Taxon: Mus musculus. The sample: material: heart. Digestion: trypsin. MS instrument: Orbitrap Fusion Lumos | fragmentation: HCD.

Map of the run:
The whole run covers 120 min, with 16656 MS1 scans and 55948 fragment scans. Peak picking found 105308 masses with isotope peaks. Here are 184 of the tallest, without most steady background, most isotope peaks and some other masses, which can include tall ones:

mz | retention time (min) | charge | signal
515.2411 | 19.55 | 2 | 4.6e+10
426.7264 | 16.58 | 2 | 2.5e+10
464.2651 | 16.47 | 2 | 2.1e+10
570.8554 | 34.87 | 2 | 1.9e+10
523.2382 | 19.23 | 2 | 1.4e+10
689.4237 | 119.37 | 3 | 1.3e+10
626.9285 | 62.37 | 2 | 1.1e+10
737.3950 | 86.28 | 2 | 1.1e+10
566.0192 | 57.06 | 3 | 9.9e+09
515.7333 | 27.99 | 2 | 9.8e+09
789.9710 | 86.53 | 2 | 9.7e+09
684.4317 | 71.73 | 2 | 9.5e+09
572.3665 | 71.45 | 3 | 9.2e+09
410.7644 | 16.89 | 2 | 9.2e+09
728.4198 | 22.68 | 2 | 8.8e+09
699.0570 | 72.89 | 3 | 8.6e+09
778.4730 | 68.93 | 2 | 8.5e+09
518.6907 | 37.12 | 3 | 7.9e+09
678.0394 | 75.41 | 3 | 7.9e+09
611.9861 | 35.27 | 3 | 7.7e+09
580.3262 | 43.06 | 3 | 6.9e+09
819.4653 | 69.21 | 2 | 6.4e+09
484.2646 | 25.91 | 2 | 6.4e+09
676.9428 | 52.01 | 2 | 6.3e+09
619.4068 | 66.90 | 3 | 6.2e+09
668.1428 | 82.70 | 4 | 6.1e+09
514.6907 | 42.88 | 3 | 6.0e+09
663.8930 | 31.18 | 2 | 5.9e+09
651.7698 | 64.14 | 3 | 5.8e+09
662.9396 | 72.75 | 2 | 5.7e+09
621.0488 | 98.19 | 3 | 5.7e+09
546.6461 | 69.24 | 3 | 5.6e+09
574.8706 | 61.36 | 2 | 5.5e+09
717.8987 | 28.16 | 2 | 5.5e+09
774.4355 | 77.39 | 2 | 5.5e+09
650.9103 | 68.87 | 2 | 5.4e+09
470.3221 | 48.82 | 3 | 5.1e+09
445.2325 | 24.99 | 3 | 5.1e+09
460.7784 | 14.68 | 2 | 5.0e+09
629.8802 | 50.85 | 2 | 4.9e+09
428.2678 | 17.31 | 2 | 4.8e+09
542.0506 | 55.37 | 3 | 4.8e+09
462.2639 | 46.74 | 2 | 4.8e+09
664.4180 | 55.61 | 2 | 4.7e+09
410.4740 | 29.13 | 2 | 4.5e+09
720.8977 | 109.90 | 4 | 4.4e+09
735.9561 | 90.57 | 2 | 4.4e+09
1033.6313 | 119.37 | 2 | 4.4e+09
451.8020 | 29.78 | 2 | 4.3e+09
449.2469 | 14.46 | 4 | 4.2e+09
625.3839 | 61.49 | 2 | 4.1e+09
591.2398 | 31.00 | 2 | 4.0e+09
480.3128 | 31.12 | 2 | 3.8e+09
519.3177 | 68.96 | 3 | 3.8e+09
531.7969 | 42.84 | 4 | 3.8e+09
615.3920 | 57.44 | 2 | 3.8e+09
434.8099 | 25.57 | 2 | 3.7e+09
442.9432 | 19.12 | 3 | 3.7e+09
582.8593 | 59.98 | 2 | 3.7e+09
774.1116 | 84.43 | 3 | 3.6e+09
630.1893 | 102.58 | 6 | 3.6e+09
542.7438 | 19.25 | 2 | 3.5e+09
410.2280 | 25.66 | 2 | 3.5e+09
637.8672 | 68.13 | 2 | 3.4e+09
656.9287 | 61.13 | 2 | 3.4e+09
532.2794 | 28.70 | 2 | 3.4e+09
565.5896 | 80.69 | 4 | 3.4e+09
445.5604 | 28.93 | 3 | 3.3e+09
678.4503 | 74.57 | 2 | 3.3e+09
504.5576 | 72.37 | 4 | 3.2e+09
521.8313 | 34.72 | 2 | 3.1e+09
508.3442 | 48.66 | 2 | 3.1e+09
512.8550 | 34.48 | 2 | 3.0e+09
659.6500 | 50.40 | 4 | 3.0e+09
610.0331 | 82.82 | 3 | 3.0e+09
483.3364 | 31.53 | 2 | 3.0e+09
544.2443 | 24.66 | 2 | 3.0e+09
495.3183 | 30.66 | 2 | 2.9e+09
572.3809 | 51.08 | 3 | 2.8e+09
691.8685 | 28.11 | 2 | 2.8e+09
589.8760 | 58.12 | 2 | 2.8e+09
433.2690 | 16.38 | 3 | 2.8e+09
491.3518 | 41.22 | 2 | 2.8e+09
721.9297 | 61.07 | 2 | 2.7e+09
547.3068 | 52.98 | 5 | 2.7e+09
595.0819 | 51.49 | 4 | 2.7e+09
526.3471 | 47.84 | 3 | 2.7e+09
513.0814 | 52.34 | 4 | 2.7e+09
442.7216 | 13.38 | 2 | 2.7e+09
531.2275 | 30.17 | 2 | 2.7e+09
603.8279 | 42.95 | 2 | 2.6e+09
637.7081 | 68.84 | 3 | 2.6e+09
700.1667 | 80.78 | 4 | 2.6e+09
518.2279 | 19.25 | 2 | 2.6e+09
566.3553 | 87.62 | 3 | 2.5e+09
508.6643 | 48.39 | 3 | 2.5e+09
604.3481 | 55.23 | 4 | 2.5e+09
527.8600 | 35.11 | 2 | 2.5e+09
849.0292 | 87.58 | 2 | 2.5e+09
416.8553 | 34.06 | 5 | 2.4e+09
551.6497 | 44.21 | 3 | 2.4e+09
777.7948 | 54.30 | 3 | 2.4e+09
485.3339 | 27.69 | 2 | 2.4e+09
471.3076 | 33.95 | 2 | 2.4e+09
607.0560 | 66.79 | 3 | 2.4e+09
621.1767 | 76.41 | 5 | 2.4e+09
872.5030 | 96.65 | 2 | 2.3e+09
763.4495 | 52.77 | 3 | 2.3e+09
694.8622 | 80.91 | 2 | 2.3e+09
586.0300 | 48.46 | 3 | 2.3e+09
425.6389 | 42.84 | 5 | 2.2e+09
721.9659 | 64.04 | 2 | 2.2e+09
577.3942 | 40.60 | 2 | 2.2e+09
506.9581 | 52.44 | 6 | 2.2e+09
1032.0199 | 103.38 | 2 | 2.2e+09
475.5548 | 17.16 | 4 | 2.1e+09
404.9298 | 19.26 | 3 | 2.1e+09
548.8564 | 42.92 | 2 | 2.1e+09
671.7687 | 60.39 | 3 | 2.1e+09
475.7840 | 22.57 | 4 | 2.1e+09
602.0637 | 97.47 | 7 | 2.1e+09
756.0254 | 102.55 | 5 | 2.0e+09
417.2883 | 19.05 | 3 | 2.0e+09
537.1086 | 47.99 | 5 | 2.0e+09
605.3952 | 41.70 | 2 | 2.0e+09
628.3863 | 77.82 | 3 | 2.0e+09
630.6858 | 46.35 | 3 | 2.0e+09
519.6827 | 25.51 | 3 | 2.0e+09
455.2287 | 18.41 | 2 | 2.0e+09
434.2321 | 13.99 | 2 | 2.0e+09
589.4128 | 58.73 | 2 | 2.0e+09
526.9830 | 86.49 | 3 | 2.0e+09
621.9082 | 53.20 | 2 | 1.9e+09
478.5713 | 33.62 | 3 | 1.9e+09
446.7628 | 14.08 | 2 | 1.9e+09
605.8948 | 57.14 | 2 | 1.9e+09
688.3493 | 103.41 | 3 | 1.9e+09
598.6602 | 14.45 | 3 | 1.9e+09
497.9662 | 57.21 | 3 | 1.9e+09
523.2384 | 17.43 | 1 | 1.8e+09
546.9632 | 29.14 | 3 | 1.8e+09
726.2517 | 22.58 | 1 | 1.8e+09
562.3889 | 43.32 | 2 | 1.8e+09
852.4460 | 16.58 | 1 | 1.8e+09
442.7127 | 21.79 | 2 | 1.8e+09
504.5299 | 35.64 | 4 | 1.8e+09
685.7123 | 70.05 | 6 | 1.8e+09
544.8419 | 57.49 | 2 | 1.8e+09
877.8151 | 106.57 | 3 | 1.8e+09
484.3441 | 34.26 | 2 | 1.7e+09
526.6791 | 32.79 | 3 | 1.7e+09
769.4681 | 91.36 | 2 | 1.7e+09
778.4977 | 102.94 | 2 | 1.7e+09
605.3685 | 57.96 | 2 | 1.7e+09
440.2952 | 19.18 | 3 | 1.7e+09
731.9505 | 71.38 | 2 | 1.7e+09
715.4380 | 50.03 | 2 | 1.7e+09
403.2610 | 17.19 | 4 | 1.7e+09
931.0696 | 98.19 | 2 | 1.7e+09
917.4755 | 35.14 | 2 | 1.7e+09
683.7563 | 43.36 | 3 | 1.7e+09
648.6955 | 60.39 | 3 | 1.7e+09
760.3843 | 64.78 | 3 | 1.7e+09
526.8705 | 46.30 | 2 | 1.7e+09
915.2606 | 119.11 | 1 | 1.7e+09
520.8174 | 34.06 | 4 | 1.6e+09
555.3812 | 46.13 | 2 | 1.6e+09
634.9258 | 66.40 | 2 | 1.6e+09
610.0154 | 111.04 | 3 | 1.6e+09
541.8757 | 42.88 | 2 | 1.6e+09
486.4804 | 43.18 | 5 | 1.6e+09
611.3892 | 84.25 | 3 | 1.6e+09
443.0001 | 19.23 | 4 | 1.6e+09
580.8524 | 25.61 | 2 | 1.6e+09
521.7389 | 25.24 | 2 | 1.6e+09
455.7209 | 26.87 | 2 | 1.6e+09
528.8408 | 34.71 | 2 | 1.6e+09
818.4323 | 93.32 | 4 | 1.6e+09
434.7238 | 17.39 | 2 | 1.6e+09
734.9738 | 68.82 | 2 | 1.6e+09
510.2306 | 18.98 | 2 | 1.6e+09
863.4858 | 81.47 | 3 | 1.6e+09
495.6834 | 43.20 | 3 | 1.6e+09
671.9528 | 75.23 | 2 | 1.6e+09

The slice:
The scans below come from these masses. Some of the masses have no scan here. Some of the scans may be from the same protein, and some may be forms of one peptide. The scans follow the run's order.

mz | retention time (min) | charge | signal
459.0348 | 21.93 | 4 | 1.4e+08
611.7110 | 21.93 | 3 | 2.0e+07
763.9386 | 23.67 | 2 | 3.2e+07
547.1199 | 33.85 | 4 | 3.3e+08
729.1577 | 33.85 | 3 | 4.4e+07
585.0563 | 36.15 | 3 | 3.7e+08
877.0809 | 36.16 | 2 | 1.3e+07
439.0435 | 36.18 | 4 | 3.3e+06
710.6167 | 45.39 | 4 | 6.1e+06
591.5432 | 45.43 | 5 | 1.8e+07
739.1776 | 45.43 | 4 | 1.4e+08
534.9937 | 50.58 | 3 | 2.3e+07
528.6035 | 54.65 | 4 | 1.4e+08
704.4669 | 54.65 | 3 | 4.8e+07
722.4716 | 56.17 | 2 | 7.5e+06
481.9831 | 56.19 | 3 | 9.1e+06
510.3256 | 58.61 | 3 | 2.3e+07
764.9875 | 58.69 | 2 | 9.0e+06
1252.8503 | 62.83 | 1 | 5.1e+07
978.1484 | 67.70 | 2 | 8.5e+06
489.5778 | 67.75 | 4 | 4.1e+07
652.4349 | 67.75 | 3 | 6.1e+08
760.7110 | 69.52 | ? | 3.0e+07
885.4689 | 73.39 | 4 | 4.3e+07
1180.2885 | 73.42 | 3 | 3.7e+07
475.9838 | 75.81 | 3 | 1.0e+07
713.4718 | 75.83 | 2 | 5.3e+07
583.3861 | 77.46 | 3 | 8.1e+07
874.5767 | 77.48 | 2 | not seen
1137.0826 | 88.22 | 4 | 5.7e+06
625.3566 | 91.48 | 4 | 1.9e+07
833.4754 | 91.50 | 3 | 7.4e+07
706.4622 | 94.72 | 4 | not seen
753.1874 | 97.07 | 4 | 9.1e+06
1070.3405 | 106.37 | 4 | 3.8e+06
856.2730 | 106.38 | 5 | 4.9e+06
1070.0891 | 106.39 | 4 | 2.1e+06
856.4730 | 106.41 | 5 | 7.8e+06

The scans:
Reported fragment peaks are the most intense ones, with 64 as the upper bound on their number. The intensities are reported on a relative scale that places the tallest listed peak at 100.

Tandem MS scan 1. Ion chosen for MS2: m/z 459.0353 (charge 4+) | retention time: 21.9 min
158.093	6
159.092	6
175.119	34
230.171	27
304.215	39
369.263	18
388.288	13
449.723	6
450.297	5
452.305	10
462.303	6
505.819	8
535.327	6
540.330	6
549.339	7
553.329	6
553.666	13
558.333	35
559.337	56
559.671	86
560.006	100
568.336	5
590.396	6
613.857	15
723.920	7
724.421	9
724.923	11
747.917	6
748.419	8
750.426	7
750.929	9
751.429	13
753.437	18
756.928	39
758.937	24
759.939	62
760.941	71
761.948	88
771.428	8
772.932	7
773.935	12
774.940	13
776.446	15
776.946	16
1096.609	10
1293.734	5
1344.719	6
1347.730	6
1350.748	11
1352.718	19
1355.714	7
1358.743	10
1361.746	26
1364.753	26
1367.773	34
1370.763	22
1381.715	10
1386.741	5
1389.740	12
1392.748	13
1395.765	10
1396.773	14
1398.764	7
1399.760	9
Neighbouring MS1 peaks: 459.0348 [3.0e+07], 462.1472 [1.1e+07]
Shortlist:
* [+304.2071]-K[+304.2071]WSSEK[+304.2071]R [90%]
Peak labels:
y2^2+	304.215
y1	175.119
b1^2+	369.263
b5^2+	613.857
y6	1096.609
b3^2+	505.819
b4^2+	549.339
immonium W	159.092
y2-NH3	590.396
b2^2+	462.303
b4-H2O^2+	540.330
y1-NH3	158.093

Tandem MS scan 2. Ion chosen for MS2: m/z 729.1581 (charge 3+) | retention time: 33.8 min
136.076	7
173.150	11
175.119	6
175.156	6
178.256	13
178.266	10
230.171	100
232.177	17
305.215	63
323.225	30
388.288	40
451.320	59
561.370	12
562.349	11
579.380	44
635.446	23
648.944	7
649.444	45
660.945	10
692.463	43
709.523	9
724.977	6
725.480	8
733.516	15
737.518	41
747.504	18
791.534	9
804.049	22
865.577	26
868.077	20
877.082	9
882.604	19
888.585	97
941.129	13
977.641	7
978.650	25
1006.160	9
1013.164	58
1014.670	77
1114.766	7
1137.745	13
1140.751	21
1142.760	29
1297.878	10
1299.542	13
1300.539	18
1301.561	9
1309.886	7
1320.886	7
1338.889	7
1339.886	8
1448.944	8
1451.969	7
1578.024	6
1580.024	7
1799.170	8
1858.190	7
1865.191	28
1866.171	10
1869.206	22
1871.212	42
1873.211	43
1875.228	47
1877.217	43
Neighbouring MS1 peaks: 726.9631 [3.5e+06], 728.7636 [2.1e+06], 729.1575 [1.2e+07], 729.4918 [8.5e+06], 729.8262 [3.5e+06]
Shortlist:
* [+304.2071]-K[+304.2071]QK[+304.2071]PVLQK[+304.2071] [99%]
Peak labels:
y5	888.585
tag ion	305.215
y1	451.320
b3^2+	649.444
y2	579.380
y3	692.463
b1	737.518
b2	865.577
b6^2+	804.049
b7^2+	868.077
b5^2+	747.504
y2-H2O	561.370
y2-NH3	562.349
b3	1297.878
y6^2+	660.945
a1	709.523
y4	791.534
y7	1448.944
y7^2+ M+1	725.480
y6	1320.886
y7^2+	724.977

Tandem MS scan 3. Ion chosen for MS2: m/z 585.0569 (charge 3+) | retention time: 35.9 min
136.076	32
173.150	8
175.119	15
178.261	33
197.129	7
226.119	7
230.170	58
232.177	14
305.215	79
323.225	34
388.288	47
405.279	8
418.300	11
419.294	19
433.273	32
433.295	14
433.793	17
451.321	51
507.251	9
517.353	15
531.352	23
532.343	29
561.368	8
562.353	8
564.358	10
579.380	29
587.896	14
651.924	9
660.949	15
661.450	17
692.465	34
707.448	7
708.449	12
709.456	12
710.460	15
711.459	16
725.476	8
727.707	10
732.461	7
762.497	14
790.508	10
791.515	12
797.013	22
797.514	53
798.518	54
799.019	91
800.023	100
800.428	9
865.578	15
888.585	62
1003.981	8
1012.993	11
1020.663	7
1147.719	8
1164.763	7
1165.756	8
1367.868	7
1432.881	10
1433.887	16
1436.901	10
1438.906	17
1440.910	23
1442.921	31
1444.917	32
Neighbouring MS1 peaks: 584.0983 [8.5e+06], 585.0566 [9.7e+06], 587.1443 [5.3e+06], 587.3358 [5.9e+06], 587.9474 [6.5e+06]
Against scan 2, the neutral mass is about 432.30 Da lighter. The peaks in common include that scan's y1, y2, y3, y5 and y6^2+. Moved by the same mass, divided by the ion's charge: scan 2's b2 to 433.273 (b1 here), b3 to 865.578 (b2 here), b3^2+ to 433.295 (b2^2+ here), b5^2+ to 531.352 (b4^2+ here), b6^2+ to 587.896 (b5^2+ here).
Shortlist:
* [+304.2071]-QK[+304.2071]PVLQK[+304.2071] [99%]
Peak labels:
tag ion	305.215
y5	888.585
y1	451.321
y3	692.465
b1	433.273
y2	579.380
b4^2+	531.352
y6^2+ M+1	661.450
y6^2+	660.949
b2	865.578
b5^2+	587.896
b2^2+	433.295
b6^2+	651.924
y2-NH3	562.353
y2-H2O	561.368
a1	405.279

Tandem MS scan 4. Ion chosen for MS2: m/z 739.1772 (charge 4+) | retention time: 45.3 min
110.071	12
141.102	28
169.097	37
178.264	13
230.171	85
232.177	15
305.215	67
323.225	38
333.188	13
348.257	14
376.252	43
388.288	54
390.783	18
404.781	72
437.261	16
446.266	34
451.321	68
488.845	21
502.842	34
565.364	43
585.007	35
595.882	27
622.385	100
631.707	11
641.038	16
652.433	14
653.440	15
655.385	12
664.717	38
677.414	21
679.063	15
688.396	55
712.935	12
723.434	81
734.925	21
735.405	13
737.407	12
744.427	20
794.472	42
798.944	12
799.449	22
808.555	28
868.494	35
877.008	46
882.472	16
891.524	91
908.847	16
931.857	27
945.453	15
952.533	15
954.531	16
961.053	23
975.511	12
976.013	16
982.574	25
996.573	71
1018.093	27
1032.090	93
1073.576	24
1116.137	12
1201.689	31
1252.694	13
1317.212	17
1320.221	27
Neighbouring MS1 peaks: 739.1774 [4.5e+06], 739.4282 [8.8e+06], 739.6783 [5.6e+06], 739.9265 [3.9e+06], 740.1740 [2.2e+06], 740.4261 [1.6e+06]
Shortlist:
* [+304.2071]-AK[+304.2071]PVWYAGRDPAAAPATGNK[+304.2071] [99%]
Peak labels:
y3	622.385
b14^2+	1032.090
y6	891.524
y4	723.434
b2^2+	404.781
b13^2+	996.573
y1	451.321
tag ion	305.215
b14^3+	688.396
b10^2+	877.008
b1	376.252
y2	565.364
y5	794.472
b13^3+	664.717
PA internal	169.097
b10-NH3^2+	868.494
b10^3+	585.007
y6^2+	446.266
b4^2+	502.842
y10	1201.689
PA-CO internal	141.102
b2	808.555
b5^2+	595.882
y18^2+	1073.576
b12^2+	961.053
b6^2+	677.414
precursor-NH3^4+	734.925
b16^3+	744.427
y6-H2O^2+	437.261
b12^3+	641.038
y16^2+ M+1	976.013
y15^2+	882.472
b12-NH3^2+	952.533
a1	348.257
b7^2+	712.935
b16^2+	1116.137
y16^2+	975.511

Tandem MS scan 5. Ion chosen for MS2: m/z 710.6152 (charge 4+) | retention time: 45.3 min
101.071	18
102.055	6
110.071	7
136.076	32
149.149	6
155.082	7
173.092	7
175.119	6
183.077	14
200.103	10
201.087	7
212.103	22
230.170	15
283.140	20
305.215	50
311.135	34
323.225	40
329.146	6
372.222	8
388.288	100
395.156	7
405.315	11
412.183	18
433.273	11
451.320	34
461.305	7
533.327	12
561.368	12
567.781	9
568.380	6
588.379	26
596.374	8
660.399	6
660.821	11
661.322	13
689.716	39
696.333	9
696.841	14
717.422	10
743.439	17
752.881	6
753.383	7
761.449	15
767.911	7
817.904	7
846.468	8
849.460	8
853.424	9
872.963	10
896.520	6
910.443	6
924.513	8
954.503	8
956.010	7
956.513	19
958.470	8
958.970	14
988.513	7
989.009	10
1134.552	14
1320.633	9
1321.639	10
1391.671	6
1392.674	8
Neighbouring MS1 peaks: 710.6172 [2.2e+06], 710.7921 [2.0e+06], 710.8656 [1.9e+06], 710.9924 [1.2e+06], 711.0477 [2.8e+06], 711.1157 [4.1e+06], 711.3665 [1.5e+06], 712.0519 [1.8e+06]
Shortlist:
* EAQK[+304.2071]YPNAELAWC[+57.0215]QEEHK[+304.2071] [99%]
Peak labels:
tag ion	305.215
y1	451.320
b3-H2O	311.135
immonium Y	136.076
y2	588.379
PNA internal	283.140
y5-H2O	956.513
PNAE internal	412.183
immonium Q	101.071
b4-H2O	743.439
b4	761.449
y13^2+ M+1	958.970
y8^2+ M+1	696.841
y6	1134.552
b2-H2O	183.077
y7^2+ M+1	661.322
y7^2+	660.821
y7 M+1	1321.639
y3	717.422
y6^2+	567.781
y8^2+	696.333
y7	1320.633
y13^2+	958.470
y4	846.468
b4-H2O^2+	372.222
b5	924.513
y8 M+1	1392.674
y9^2+ M+1	753.383
a2	173.092
b2	201.087
immonium H	110.071
y9^2+	752.881
y8	1391.671
b3	329.146
a1	102.055
a5	896.520

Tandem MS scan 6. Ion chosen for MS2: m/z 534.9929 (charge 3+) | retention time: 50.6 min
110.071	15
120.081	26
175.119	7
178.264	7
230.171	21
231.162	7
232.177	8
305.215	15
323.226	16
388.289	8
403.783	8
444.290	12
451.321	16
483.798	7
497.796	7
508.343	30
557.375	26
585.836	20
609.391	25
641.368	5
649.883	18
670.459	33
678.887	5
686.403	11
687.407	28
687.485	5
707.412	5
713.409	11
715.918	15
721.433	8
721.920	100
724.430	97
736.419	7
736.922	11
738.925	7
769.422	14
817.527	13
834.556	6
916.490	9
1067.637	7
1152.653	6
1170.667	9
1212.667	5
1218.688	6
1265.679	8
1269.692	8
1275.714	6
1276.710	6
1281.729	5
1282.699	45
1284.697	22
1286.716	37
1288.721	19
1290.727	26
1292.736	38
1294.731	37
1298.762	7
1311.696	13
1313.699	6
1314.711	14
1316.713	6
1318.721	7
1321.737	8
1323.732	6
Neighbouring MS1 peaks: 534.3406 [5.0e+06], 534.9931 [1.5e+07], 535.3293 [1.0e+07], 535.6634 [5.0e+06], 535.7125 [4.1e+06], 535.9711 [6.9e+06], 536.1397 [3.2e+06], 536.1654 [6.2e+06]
Shortlist:
* [+304.2071]-RLLFC[+57.0215]TGK[+304.2071] [50%]
* [+304.2071]-RLIFC[+57.0215]TGK[+304.2071] [50%]
The sequence fits with Ile and with Leu.
Peak labels for the leading candidate:
b3-NH3	670.459
y2	508.343
immonium F	120.081
b2-NH3	557.375
y3	609.391
y1	451.321
tag ion	305.215
y4	769.422
b4-NH3	817.527
y5	916.490
b1^2+	231.162
b5^2+	497.796
b4	834.556
b7	1152.653
b3	687.485

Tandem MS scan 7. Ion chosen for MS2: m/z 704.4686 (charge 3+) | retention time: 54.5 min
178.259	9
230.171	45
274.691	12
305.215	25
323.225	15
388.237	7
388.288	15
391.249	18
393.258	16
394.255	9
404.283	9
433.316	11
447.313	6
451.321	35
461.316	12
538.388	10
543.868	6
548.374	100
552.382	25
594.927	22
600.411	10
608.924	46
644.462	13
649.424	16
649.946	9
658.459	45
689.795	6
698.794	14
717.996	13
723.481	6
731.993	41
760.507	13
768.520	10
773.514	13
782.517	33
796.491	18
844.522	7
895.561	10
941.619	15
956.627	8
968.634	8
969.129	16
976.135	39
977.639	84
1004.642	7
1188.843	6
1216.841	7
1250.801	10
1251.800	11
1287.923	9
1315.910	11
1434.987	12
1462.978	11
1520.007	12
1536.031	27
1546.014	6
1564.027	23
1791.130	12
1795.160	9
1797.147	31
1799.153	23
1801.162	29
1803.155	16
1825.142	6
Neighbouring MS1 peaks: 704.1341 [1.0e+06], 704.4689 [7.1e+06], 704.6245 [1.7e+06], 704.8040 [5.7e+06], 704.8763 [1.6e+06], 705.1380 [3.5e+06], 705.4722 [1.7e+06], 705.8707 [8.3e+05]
Shortlist:
* [+304.2071]-RK[+304.2071]PLIVFTPK[+304.2071] [99%]
Peak labels:
y2	548.374
b5^2+	608.924
b6^2+	658.459
b7^2+	731.993
y1	451.321
b8^2+	782.517
a8	1536.031
tag ion	305.215
b4^2+	552.382
b8	1564.027
y4	796.491
y3	649.424
precursor-NH3^3+	698.794
b8-H2O^2+	773.514
a7	1434.987
y2^2+	274.691
b1	461.316
b7	1462.978
b6	1315.910
b5-NH3^2+	600.411
y5	895.561
a6	1287.923
b6-NH3^2+	649.946
b5	1216.841
b2^2+	447.313
b4-NH3^2+	543.868
b8-H2O	1546.014
a5	1188.843
b7-NH3^2+	723.481

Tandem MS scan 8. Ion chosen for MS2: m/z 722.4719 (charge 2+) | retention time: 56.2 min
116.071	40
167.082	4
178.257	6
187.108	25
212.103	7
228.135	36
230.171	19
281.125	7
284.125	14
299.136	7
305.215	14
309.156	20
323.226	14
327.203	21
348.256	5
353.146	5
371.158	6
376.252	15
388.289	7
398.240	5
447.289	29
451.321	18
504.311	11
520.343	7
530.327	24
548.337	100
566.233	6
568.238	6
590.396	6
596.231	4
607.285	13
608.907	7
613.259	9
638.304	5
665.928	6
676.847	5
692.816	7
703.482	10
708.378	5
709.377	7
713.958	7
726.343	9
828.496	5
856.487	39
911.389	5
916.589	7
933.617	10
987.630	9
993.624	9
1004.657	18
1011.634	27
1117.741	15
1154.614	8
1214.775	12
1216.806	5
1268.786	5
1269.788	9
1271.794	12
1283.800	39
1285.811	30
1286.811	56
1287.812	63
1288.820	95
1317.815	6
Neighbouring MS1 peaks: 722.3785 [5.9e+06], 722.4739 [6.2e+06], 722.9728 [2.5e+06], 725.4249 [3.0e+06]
Shortlist:
* LNVLANVIRK[+304.2071] [99%]
Peak labels:
b2	228.135
b3	327.203
y1	451.321
y6	1004.657
y7	1117.741
tag ion	305.215
y3-NH3	703.482
y5	933.617
b9	993.624
y6-NH3	987.630
precursor-NH3^2+	713.958
y5-NH3	916.589
y8^2+	608.907
y9^2+	665.928
y2-NH3	590.396
y8	1216.806

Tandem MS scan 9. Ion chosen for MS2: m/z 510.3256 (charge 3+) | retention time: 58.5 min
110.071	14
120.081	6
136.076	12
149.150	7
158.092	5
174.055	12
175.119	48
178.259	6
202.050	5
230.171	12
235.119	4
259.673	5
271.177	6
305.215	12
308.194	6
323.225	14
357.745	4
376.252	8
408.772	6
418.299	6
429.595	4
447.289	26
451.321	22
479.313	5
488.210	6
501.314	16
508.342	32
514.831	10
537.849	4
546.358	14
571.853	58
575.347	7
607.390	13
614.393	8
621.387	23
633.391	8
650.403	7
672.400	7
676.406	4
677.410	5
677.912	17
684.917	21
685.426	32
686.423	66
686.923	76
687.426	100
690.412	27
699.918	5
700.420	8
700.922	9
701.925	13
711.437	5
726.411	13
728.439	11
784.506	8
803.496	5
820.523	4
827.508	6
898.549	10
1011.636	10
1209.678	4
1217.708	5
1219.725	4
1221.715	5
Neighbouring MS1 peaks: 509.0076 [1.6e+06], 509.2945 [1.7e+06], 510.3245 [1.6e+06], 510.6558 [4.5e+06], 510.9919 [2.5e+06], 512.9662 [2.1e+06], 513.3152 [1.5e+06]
Shortlist:
* [+304.2071]-GRLNVLANVIR [99%]
Peak labels:
b8^2+	571.853
y1	175.119
b9^2+	621.387
y4	501.314
tag ion	305.215
b4-NH3	728.439
b7^2+	514.831
y9	1011.636
y8	898.549
b3-NH3	614.393
y7	784.506
y2-NH3	271.177
b5-NH3	827.508
y1-NH3	158.092
b2^2+	259.673
b6^2+	479.313

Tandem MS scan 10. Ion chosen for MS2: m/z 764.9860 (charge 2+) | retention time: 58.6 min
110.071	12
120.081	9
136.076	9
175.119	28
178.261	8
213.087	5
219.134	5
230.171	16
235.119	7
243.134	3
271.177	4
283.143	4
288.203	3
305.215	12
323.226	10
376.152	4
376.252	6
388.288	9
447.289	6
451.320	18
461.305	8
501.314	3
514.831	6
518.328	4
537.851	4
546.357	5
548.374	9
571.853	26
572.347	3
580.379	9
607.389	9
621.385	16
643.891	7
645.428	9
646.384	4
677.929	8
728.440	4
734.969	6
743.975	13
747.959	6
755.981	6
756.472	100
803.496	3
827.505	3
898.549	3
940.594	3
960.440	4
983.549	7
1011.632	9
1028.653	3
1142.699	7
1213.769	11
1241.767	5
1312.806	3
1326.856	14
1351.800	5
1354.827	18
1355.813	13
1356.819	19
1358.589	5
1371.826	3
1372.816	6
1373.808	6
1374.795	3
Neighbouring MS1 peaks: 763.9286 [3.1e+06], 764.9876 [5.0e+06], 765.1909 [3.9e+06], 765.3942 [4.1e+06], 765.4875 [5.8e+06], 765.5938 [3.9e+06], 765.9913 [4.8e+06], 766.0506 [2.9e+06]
The same neutral mass as scan 9, in a different charge state and at about the same time. The peaks in common include that scan's b7^2+, b8^2+, b9^2+, y1, y4, y8 and y9.
Shortlist:
* [+304.2071]-GRLNVLANVIR [99%]
Peak labels:
precursor-NH3^2+	756.472
y1	175.119
b8^2+	571.853
b9^2+	621.385
tag ion	305.215
a9	1213.769
y9	1011.632
b10^2+	677.929
b8	1142.699
precursor-H2O^2+	755.981
b7^2+	514.831
b9	1241.767
y2-NH3	271.177
b4-NH3	728.440
y8	898.549
b5-NH3	827.505
b7	1028.653
y2	288.203
y4	501.314
b6-NH3	940.594
y5	572.347

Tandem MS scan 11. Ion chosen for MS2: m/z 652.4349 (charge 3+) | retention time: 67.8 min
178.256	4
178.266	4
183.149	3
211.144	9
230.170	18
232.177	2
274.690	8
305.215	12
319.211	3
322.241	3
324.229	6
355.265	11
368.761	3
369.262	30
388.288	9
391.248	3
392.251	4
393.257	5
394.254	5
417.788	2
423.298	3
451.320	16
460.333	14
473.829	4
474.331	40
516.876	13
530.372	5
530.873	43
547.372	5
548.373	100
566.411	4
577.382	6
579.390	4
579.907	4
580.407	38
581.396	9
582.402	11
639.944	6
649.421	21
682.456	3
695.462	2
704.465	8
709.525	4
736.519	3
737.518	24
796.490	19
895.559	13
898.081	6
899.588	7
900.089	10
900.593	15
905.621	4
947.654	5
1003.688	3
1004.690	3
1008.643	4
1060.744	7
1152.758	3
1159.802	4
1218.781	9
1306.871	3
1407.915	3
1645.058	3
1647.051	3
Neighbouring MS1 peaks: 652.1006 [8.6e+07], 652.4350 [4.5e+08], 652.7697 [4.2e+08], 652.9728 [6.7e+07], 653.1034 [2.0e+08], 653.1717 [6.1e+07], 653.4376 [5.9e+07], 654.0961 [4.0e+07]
Compared with scan 7, the neutral mass is about 156.10 Da lighter. Recurring here: scan 7's y1, y2, y2^2+, y3, y4 and y5. Shifted by that mass, divided by the ion's charge: that scan's b2^2+ to 369.262 (b1^2+ here), b4^2+ to 474.331 (b3^2+ here), b5 to 1060.744 (b4 here), b5^2+ to 530.873 (b4^2+ here), b6 to 1159.802 (b5 here).
Shortlist:
* [+304.2071]-K[+304.2071]PLIVFTPK[+304.2071] [99%]
Peak labels:
y2	548.373
b4^2+	530.873
b3^2+	474.331
b5^2+	580.407
b1^2+	369.262
b1	737.518
y3	649.421
y4	796.490
y1	451.320
y5	895.559
tag ion	305.215
y8	1218.781
PL internal	211.144
y2^2+	274.690
b7^2+	704.465
b4	1060.744
PLI internal	324.229
b3	947.654
b5	1159.802
y6	1008.643
a1	709.525
PLIV internal	423.298
PL-CO internal	183.149
b6	1306.871
b7	1407.915
b7-H2O^2+	695.462
b2^2+	417.788

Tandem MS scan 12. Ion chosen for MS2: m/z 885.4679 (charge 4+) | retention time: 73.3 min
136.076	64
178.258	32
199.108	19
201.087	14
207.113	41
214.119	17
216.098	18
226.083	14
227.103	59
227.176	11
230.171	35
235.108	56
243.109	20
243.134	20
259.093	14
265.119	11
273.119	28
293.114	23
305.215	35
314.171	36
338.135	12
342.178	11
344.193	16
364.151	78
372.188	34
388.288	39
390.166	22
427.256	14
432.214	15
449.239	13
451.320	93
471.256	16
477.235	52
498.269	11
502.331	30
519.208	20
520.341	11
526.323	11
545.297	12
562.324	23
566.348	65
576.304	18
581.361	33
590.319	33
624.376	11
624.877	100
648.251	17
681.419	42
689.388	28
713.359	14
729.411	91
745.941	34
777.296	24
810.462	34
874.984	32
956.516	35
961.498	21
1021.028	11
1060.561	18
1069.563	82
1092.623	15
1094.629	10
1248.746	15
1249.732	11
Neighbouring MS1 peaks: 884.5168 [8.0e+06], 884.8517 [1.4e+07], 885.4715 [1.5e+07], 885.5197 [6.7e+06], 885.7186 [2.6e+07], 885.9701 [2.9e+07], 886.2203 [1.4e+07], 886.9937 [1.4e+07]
Shortlist:
* YAELLVSQGVVNQPEYEEEISK[+304.2071]YDK[+304.2071] [99%]
Peak labels:
y5^2+	624.877
y1	451.320
y3	729.411
y12^2+	1069.563
b3	364.151
y2	566.348
immonium Y	136.076
PE internal	227.103
b2	235.108
b4	477.235
y6^2+	681.419
a2	207.113
AEL internal	314.171
y10^2+	956.516
tag ion	305.215
y8^2+	810.462
VSQG internal	372.188
y7^2+	745.941
b5	590.319
y4^2+	581.361
y9^2+	874.984
SK[+304.2071]-H2O internal	502.331
b6	689.388
SQG internal	273.119
PEYEEE internal	777.296
a5	562.324
EY internal	293.114
PEY internal	390.166
b9	961.498
PEYE internal	519.208
EL internal	243.134
NQ internal	243.109
PE-CO internal	199.108
SQ internal	216.098
b10	1060.561
PEYEE internal	648.251
VN internal	214.119
y5	1248.746
EE internal	259.093
AELL internal	427.256
AE internal	201.087
a4	449.239
VNQ internal	342.178
SK[+304.2071] internal	520.341
LL internal	227.176
EY-CO internal	265.119
y11^2+	1021.028

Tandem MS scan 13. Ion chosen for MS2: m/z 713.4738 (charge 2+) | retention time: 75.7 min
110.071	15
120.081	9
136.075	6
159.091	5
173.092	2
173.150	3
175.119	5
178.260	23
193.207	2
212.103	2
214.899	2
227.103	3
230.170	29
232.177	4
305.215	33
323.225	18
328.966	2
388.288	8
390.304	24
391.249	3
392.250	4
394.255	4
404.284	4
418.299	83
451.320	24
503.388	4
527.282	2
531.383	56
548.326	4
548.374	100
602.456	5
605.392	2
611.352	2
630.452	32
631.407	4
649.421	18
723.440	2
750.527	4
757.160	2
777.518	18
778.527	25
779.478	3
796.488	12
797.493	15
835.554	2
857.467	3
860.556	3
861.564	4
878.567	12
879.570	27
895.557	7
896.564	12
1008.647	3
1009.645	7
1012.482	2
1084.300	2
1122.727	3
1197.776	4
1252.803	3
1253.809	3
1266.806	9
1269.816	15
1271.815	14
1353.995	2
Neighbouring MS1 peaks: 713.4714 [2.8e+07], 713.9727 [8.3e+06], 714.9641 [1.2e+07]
Compared with scan 11, this peptide measures about 529.35 Da lighter. Shared peaks include scan 11's y1, y2, y3, y4, y5 and y6. Shifted by that mass: scan 11's b3 to 418.299 (b1 here), b4 to 531.383 (b2 here), b5 to 630.452 (b3 here), b6 to 777.518 (b4 here), b7 to 878.567 (b5 here).
Shortlist:
* [+304.2071]-LIVFTPK[+304.2071] [99%]
Peak labels:
y2	548.374
b1	418.299
b2	531.383
tag ion	305.215
b3	630.452
y1	451.320
a1	390.304
y3	649.421
b4	777.518
y4	796.488
b5	878.567
immonium F	120.081
y5	895.557
a3	602.456
y3-H2O	631.407
a2	503.388
b5-H2O M+1	861.564
b5-H2O	860.556
y6	1008.647

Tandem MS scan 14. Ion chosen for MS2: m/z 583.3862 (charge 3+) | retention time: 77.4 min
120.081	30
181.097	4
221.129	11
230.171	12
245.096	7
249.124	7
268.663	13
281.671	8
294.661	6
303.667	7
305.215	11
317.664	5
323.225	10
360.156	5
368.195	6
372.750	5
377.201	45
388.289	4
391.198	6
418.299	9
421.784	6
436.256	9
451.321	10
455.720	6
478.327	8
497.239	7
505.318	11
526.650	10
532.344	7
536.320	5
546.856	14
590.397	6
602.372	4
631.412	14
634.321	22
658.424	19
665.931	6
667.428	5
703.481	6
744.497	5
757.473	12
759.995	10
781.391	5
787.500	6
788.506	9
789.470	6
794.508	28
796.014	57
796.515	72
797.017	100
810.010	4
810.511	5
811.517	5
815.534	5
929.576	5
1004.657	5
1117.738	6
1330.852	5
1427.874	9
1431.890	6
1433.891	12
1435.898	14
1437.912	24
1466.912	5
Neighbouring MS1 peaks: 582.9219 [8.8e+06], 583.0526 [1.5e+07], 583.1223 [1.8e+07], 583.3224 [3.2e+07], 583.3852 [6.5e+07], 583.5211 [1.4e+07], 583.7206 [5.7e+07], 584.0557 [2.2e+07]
Relative to scan 8, the neutral mass is about 304.21 Da heavier. The peaks in common include that scan's y1, y6, y7 and y9^2+. Shifted by that mass: that scan's b2 to 532.344, b3 to 631.412.
Shortlist:
* [+304.2071]-LNVLANVIRK[+304.2071] [90%]
Peak labels:
b3	631.412
tag ion	305.215
y1	451.321
b1	418.299
b2	532.344
y2-NH3	590.397
y9^2+	665.931
y3-NH3	703.481
y7	1117.738
y9	1330.852
b4	744.497
b5	815.534
y6	1004.657
b6	929.576

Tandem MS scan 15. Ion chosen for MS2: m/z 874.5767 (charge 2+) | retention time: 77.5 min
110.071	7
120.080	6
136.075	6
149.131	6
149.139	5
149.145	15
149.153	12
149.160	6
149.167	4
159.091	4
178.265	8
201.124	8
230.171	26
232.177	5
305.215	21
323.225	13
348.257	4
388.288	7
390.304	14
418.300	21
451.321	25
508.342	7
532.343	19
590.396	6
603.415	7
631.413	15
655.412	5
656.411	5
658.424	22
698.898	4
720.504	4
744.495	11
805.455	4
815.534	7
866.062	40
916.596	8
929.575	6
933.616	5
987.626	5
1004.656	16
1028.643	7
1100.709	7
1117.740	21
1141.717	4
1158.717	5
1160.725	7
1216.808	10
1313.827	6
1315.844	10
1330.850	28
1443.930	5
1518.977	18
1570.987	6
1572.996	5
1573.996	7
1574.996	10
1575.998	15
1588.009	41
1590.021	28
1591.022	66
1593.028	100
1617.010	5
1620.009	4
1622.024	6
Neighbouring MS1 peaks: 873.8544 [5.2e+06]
The same neutral mass as scan 14, in a different charge state and at about the same time. The peaks in common include scan 14's b3, b4, b5, b6, y1, y6, y7 and y9.
Shortlist:
* [+304.2071]-LNVLANVIRK[+304.2071] [99%]
Peak labels:
precursor-NH3^2+	866.062
y9	1330.850
y1	451.321
y7	1117.740
b1	418.300
tag ion	305.215
b2	532.343
y6	1004.656
b3	631.413
a1	390.304
b4	744.495
y8	1216.808
y5-NH3	916.596
y7-NH3	1100.709
b7	1028.643
b5	815.534
a3	603.415
y9-NH3	1313.827
b6	929.575
y2-NH3	590.396
y6-NH3	987.626
y5	933.616
y3	720.504
b8	1141.717

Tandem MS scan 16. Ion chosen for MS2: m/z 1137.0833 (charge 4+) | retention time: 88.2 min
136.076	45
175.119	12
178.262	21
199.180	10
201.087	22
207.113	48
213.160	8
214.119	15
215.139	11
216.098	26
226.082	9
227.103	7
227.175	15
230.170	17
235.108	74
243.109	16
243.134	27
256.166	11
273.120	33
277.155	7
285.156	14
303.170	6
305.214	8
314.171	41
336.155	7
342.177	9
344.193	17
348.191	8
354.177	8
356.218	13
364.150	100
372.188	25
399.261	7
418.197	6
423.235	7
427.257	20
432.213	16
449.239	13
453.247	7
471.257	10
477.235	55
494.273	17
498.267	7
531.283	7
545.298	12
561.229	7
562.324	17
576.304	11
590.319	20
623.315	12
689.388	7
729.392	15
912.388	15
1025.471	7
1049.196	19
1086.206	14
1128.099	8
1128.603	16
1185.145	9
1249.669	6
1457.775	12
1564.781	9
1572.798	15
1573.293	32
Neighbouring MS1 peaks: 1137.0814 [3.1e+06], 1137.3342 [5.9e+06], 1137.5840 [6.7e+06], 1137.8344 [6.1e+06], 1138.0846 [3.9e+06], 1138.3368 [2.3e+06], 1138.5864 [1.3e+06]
Relative to scan 12, the neutral mass is about 1006.46 Da heavier. Recurring here: that scan's b2, b3, b4, b5 and b6. Shifted by that mass, divided by the ion's charge: scan 12's y1 to 1457.775 (y9 here), y2 to 1572.798 (y10 here), y5^2+ to 1128.099 (y13^2+ here).
Shortlist:
* YAELLVSQGVVNQPEYEEEISK[+304.2071]YDK[+304.2071]IC[+57.0215]EEAFTR [90%]
Peak labels:
b3	364.150
b2	235.108
b4	477.235
a2	207.113
immonium Y	136.076
AEL internal	314.171
SQG internal	273.120
EL internal	243.134
SQ internal	216.098
VSQG internal	372.188
AE internal	201.087
b5	590.319
AELL internal	427.257
y4	494.273
a5	562.324
y13^2+ M+1	1128.603
NQ internal	243.109
VN internal	214.119
y7	912.388
y10	1572.798
LL internal	227.175
y9^2+	729.392
QGV internal	285.156
a4	449.239
ELL internal	356.218
y5	623.315
y1	175.119
y9	1457.775
EL-CO internal	215.139
GVV internal	256.166
LL-CO internal	199.180
VNQ internal	342.177
tag ion	305.214
LV internal	213.160
y13^2+	1128.099
y8	1025.471
y3	423.235
a3	336.155
PE internal	227.103
b6	689.388

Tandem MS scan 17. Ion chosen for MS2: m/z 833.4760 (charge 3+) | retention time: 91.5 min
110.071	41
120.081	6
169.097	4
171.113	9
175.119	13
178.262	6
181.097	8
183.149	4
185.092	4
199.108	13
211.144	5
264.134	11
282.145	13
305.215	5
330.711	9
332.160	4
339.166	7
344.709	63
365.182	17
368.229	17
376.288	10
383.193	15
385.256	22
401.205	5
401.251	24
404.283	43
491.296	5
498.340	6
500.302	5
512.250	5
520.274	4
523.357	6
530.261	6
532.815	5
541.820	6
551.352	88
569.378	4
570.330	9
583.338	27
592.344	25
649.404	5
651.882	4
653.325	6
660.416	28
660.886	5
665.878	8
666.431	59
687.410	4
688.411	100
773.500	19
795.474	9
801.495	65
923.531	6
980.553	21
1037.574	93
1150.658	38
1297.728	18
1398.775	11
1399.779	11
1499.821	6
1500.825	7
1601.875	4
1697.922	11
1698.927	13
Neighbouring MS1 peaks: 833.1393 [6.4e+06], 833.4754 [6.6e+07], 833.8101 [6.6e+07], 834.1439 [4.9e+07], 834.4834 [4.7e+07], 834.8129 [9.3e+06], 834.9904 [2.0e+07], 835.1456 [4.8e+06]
Shortlist:
* [+304.2071]-VFHLPTTTFIGGQEPALPLR [99%]
Peak labels:
b3	688.411
y10	1037.574
b2	551.352
b4	801.495
b3^2+	344.709
y6	666.431
b1	404.283
immonium H	110.071
y11	1150.658
a3	660.416
b8-H2O^2+	592.344
b4^2+	401.251
y3	385.256
y9	980.553
a4	773.500
y12	1297.728
y3-NH3	368.229
y1	175.119
y16 M+1	1698.927
PT internal	199.108
y13 M+1	1399.779
y13	1398.775
y16	1697.922
a1	376.288
IG internal	171.113
y7	795.474
PT-H2O internal	181.097
b9-H2O^2+	665.878
y14 M+1	1500.825
immonium F	120.081
a2	523.357
y14	1499.821
y8	923.531
b7-H2O^2+	541.820
y4	498.340
y6-NH3	649.404
b6-H2O^2+	491.296
tag ion	305.215
PTTT internal	401.205
b6^2+	500.302
LP internal	211.144
LP-CO internal	183.149
PA internal	169.097
y5	569.378

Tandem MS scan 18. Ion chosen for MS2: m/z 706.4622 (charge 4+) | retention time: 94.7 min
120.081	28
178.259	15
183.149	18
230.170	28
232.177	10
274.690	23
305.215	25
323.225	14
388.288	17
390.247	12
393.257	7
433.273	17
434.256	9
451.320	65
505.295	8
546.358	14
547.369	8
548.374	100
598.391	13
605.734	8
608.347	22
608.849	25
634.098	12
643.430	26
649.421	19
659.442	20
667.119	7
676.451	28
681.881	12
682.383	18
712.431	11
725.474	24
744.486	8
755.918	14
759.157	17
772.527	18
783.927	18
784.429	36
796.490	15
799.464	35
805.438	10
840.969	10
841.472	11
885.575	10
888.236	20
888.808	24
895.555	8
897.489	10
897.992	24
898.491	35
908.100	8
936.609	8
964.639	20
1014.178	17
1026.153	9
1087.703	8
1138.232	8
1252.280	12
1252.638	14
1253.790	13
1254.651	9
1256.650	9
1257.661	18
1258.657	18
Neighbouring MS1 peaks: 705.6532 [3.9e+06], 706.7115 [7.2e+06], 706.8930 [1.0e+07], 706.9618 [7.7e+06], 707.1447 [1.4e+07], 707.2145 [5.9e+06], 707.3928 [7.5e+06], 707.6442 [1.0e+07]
Compared with scan 7, the neutral mass is about 711.44 Da heavier. Shared peaks include that scan's y1, y2, y2^2+, y3, y4 and y5. Moved by the same mass, divided by the ion's charge: scan 7's b4^2+ to 908.100 (b10^2+ here), b5^2+ to 964.639 (b11^2+ here), b6^2+ to 1014.178 (b12^2+ here), b7^2+ to 1087.703 (b13^2+ here), b8^2+ to 1138.232 (b14^2+ here).
Shortlist:
* [+304.2071]-QILLPFRK[+304.2071]PLIVFTPK[+304.2071] [99%]
Peak labels:
y2	548.374
y1	451.320
b12^3+	676.451
immonium F	120.081
b11^3+	643.430
tag ion	305.215
b13^3+	725.474
y2^2+	274.690
b11^2+	964.639
b3	659.442
y3	649.421
b4	772.527
b1	433.273
b12^2+	1014.178
b14^3+	759.157
y4	796.490
b2	546.358
y15^4+	598.391
y12^2+	1026.153
y5	895.555
b14^2+	1138.232
b10^2+	908.100
b13^2+	1087.703
b10^3+	605.734

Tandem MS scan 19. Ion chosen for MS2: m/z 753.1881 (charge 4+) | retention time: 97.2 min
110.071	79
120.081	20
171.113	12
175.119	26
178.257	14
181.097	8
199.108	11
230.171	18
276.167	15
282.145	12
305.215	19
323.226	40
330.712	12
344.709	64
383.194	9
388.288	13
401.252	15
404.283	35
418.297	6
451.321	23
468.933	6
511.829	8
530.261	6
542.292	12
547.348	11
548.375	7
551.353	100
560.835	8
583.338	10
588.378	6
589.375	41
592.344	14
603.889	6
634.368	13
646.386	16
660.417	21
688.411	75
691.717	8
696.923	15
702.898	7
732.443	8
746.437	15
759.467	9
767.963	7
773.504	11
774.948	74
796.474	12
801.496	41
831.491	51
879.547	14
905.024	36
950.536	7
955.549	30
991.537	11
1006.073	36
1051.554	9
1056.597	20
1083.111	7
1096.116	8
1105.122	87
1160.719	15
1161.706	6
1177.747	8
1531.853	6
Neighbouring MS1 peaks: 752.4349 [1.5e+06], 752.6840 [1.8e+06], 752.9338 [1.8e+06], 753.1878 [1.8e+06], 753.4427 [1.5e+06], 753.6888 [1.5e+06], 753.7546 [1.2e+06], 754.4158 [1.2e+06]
Against scan 17, the neutral mass is about 511.32 Da heavier. Recurring here: scan 17's b1, b2, b3, b3^2+, b4, b4^2+ and y1. Moved by the same mass: scan 17's y6 to 1177.747 (y10 here).
Shortlist:
* [+304.2071]-VFHLPTTTFIGGQEPALPLREIIR [99%]
Peak labels:
b2	551.353
y20^2+	1105.122
immonium H	110.071
b3	688.411
y14^2+	774.948
b3^2+	344.709
y15^2+	831.491
y10^2+	589.375
b4	801.496
y16^2+	905.024
y18^2+	1006.073
b1	404.283
y17^2+	955.549
y1	175.119
a3	660.417
y19^2+	1056.597
immonium F	120.081
tag ion	305.215
y13^2+	746.437
y10-NH3	1160.719
b4^2+	401.252
b8-H2O^2+	592.344
y7-NH3	879.547
IG internal	171.113
a4	773.504
PT internal	199.108
y20-H2O^2+	1096.116
y10	1177.747
PT-H2O internal	181.097
y14-NH3	1531.853

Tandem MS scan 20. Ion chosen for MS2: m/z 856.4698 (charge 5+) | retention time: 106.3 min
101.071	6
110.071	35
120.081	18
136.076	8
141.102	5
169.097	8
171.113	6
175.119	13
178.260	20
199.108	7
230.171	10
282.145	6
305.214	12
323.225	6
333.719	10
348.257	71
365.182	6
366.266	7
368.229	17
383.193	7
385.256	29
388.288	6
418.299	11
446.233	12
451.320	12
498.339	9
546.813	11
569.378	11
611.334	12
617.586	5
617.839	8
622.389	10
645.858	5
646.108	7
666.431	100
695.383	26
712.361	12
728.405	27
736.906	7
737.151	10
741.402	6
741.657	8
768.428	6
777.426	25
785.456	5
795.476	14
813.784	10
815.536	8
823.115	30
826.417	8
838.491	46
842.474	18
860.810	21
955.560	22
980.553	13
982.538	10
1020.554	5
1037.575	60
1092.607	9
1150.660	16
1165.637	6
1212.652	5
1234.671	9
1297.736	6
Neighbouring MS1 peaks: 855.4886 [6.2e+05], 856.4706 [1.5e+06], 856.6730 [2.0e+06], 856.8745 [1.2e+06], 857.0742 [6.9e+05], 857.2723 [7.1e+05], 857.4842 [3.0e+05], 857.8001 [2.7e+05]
Shortlist:
* [+304.2071]-LGFYGLHESDLDK[+304.2071]VFHLPTTTFIGGQEPALPLR selected as M+1 [99%]
Peak labels:
y6	666.431
y10	1037.575
immonium H	110.071
b16^3+	823.115
y3	385.256
b14^3+	728.405
b13^3+	695.383
b15^3+	777.426
b6	955.560
b17^3+	860.810
immonium F	120.081
b5	842.474
y3-NH3	368.229
y11	1150.660
y7	795.476
y9	980.553
y1	175.119
b10^2+	712.361
b8^2+	611.334
tag ion	305.214
b7^2+	546.813
y5	569.378
b1	418.299
b3	622.389
y6^2+	333.719
y4	498.339
PA internal	169.097
b12^2+	826.417
immonium Y	136.076
PT internal	199.108
GL internal	171.113
y12	1297.736
immonium Q	101.071
b15^2+	1165.637
y10-NH3	1020.554
b4	785.456
PA-CO internal	141.102

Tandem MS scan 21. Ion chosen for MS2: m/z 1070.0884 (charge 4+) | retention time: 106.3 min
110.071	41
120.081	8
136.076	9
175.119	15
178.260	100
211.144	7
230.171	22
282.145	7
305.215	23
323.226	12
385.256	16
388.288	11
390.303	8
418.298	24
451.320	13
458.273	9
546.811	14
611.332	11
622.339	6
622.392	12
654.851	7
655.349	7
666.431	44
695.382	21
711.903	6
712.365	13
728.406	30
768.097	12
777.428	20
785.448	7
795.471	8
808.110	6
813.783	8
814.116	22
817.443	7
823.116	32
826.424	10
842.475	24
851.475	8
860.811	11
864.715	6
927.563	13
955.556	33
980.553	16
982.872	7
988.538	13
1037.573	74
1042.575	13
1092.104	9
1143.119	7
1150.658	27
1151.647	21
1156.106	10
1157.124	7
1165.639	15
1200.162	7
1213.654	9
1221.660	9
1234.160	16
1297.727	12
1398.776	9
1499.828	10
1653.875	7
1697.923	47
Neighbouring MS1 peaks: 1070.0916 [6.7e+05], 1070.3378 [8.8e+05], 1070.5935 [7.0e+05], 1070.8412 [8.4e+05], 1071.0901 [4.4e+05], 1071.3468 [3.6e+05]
Compared with scan 17, this peptide measures about 1778.92 Da heavier. The peaks in common include that scan's y7, y9, y10, y11, y12, y13, y14 and y16. Shifted by that mass, divided by the ion's charge: that scan's b3^2+ to 1234.160 (b16^2+ here).
Shortlist:
* [+304.2071]-LGFYGLHESDLDK[+304.2071]VFHLPTTTFIGGQEPALPLR [99%]
Peak labels:
y10	1037.573
y16	1697.923
y6	666.431
immonium H	110.071
b6	955.556
b16^3+	823.116
b14^3+	728.406
y11	1150.658
b5	842.475
b1	418.298
tag ion	305.215
b13^3+	695.382
b15^3+	777.428
y9	980.553
y3	385.256
b16^2+	1234.160
b15^2+	1165.639
y1	175.119
b7^2+	546.811
b10^2+	712.365
a6	927.563
b13^2+	1042.575
y12	1297.727
b3	622.392
b8^2+	611.332
b17^3+	860.811
b12^2+	826.424
y14	1499.828
immonium Y	136.076
b14^2+	1092.104
b8	1221.660
y13	1398.776
a1	390.303
y7	795.471
immonium F	120.081
b15-NH3^2+	1157.124
b4	785.448
b9^2+ M+1	655.349
b9^2+	654.851
LP internal	211.144

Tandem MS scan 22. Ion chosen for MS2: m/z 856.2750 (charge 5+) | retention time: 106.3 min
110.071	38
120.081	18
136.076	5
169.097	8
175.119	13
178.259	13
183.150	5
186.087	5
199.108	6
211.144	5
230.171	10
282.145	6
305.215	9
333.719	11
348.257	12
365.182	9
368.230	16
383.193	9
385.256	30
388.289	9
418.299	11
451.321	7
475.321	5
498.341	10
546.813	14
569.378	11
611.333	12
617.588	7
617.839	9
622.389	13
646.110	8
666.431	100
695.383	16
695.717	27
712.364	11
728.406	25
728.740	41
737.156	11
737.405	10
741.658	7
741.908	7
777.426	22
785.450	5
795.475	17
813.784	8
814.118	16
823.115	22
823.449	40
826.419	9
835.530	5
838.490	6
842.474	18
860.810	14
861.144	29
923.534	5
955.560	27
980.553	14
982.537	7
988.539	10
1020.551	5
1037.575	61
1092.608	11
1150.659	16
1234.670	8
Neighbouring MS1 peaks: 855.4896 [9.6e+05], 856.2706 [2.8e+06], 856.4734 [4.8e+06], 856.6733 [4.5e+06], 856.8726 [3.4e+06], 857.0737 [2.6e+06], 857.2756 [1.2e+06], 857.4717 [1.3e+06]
The same neutral mass as scan 21, at another charge and at about the same time. Shared peaks include scan 21's b17^3+, y1, y3, y6, y7, y9, y10 and y11.
Shortlist:
* [+304.2071]-LGFYGLHESDLDK[+304.2071]VFHLPTTTFIGGQEPALPLR [99%]
Peak labels:
y6	666.431
y10	1037.575
b14^3+ M+1	728.740
b16^3+ M+1	823.449
immonium H	110.071
y3	385.256
b17^3+ M+1	861.144
b13^3+ M+1	695.717
b6	955.560
b14^3+	728.406
b15^3+	777.426
b16^3+	823.115
immonium F	120.081
b5	842.474
y7	795.475
y11	1150.659
y3-NH3	368.230
b13^3+	695.383
b17^3+	860.810
y9	980.553
b7^2+	546.813
y1	175.119
b3	622.389
b8^2+	611.333
b10^2+	712.364
b7	1092.608
y6^2+	333.719
y5	569.378
b1	418.299
y4	498.341
tag ion	305.215
b12^2+	826.419
PA internal	169.097
y14-NH3^2+	741.908
PT internal	199.108
immonium Y	136.076
LP-CO internal	183.150
y8	923.534
y10-NH3	1020.551
LP internal	211.144
b2	475.321
b4	785.450
GQ internal	186.087

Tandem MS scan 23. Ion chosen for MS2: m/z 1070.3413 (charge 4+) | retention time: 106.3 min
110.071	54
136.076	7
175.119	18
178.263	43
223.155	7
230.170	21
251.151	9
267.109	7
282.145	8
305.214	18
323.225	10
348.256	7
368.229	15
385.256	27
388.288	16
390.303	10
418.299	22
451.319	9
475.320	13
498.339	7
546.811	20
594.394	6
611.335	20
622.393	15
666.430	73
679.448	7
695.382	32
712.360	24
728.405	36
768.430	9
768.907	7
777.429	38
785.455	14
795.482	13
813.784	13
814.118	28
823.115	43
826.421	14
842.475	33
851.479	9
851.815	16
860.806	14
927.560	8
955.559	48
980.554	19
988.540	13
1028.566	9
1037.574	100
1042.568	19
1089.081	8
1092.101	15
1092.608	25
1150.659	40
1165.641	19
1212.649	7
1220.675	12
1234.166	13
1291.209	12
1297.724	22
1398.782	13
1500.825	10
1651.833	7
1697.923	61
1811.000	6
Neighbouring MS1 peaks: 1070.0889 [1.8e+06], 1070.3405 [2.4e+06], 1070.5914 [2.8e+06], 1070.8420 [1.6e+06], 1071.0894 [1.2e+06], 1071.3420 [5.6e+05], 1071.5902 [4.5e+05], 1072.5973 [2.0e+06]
Shortlist:
* [+304.2071]-LGFYGLHESDLDK[+304.2071]VFHLPTTTFIGGQEPALPLR selected as M+1 [99%]
Peak labels:
y10	1037.574
y6	666.430
y16	1697.923
immonium H	110.071
b6	955.559
b16^3+	823.115
y11	1150.659
b15^3+	777.429
b14^3+	728.405
b5	842.475
b13^3+	695.382
y3	385.256
b7	1092.608
b10^2+	712.360
b1	418.299
y12	1297.724
b7^2+	546.811
b8^2+	611.335
b13^2+	1042.568
y9	980.554
b15^2+	1165.641
tag ion	305.214
y1	175.119
y3-NH3	368.229
b14^2+	1092.101
b3	622.393
b12^2+	826.421
b4	785.455
b17^3+	860.806
y13	1398.782
b2	475.320
b16^2+	1234.166
y7	795.482
a1	390.303
LH internal	251.151
a6	927.560
y20-NH3^2+	1089.081
y4	498.339
b12	1651.833
LH-CO internal	223.155
immonium Y	136.076
K[+304.2071]VF internal	679.448
HE internal	267.109
b11^2+	768.907
a3	594.394
y17	1811.000

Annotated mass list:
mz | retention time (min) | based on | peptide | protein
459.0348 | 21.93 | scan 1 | [+304.2071]-K[+304.2071]WSSEK[+304.2071]R | Ogdh
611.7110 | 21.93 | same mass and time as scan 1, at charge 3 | [+304.2071]-K[+304.2071]WSSEK[+304.2071]R | Ogdh
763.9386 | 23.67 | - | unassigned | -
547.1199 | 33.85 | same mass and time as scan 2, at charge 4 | [+304.2071]-K[+304.2071]QK[+304.2071]PVLQK[+304.2071] | Ogdh
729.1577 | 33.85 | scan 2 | [+304.2071]-K[+304.2071]QK[+304.2071]PVLQK[+304.2071] | Ogdh
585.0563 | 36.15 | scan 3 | [+304.2071]-QK[+304.2071]PVLQK[+304.2071] | Ogdh
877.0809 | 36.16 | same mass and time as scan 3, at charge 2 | [+304.2071]-QK[+304.2071]PVLQK[+304.2071] | Ogdh
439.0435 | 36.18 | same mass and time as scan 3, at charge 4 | [+304.2071]-QK[+304.2071]PVLQK[+304.2071] | Ogdh
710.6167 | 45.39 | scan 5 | EAQK[+304.2071]YPNAELAWC[+57.0215]QEEHK[+304.2071] | Ogdh
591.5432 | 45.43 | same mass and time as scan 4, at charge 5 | [+304.2071]-AK[+304.2071]PVWYAGRDPAAAPATGNK[+304.2071] | Ogdh
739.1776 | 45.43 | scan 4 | [+304.2071]-AK[+304.2071]PVWYAGRDPAAAPATGNK[+304.2071] | Ogdh
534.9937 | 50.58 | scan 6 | [+304.2071]-RLLFC[+57.0215]TGK[+304.2071] (I or L uncertain) | Ogdh
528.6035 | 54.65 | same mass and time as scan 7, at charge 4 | [+304.2071]-RK[+304.2071]PLIVFTPK[+304.2071] | Ogdh
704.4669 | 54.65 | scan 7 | [+304.2071]-RK[+304.2071]PLIVFTPK[+304.2071] | Ogdh
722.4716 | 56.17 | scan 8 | LNVLANVIRK[+304.2071] | Ogdh
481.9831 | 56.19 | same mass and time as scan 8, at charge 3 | LNVLANVIRK[+304.2071] | Ogdh
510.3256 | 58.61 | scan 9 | [+304.2071]-GRLNVLANVIR | Ogdh
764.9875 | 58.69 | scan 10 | [+304.2071]-GRLNVLANVIR | Ogdh
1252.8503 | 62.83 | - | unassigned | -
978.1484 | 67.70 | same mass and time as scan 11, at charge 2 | [+304.2071]-K[+304.2071]PLIVFTPK[+304.2071] | Ogdh
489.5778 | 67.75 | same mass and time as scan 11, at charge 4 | [+304.2071]-K[+304.2071]PLIVFTPK[+304.2071] | Ogdh
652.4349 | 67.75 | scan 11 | [+304.2071]-K[+304.2071]PLIVFTPK[+304.2071] | Ogdh
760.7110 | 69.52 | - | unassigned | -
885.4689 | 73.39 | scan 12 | YAELLVSQGVVNQPEYEEEISK[+304.2071]YDK[+304.2071] | Ogdh
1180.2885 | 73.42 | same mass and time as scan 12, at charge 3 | YAELLVSQGVVNQPEYEEEISK[+304.2071]YDK[+304.2071] | Ogdh
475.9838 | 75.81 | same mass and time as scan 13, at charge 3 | [+304.2071]-LIVFTPK[+304.2071] | Ogdh
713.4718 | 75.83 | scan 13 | [+304.2071]-LIVFTPK[+304.2071] | Ogdh
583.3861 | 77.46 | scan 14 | [+304.2071]-LNVLANVIRK[+304.2071] | Ogdh
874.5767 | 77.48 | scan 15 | [+304.2071]-LNVLANVIRK[+304.2071] | Ogdh
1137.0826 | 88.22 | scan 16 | YAELLVSQGVVNQPEYEEEISK[+304.2071]YDK[+304.2071]IC[+57.0215]EEAFTR | Ogdh
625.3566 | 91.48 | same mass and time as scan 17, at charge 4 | [+304.2071]-VFHLPTTTFIGGQEPALPLR | Ogdh
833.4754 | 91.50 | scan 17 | [+304.2071]-VFHLPTTTFIGGQEPALPLR | Ogdh
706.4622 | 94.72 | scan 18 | [+304.2071]-QILLPFRK[+304.2071]PLIVFTPK[+304.2071] | Ogdh
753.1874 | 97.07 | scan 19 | [+304.2071]-VFHLPTTTFIGGQEPALPLREIIR | Ogdh
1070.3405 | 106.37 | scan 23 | [+304.2071]-LGFYGLHESDLDK[+304.2071]VFHLPTTTFIGGQEPALPLR selected as M+1 | Ogdh
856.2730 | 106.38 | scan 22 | [+304.2071]-LGFYGLHESDLDK[+304.2071]VFHLPTTTFIGGQEPALPLR | Ogdh
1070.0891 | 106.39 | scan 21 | [+304.2071]-LGFYGLHESDLDK[+304.2071]VFHLPTTTFIGGQEPALPLR | Ogdh
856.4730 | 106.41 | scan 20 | [+304.2071]-LGFYGLHESDLDK[+304.2071]VFHLPTTTFIGGQEPALPLR selected as M+1 | Ogdh

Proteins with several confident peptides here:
- Scans 1, 2, 3, 4, 5, 6, 7, 8, 9, 10, 11, 12, 13, 14, 15, 16, 17, 18, 19, 20, 21, 22 and 23: 17 peptides of 2-oxoglutarate dehydrogenase complex component E1 (Ogdh, Q60597). These scans cover residues 172-208, 271-277, 313-324, 532-572, 845-860, 900-907, 944-961 and 980-999 of its 1023 residues.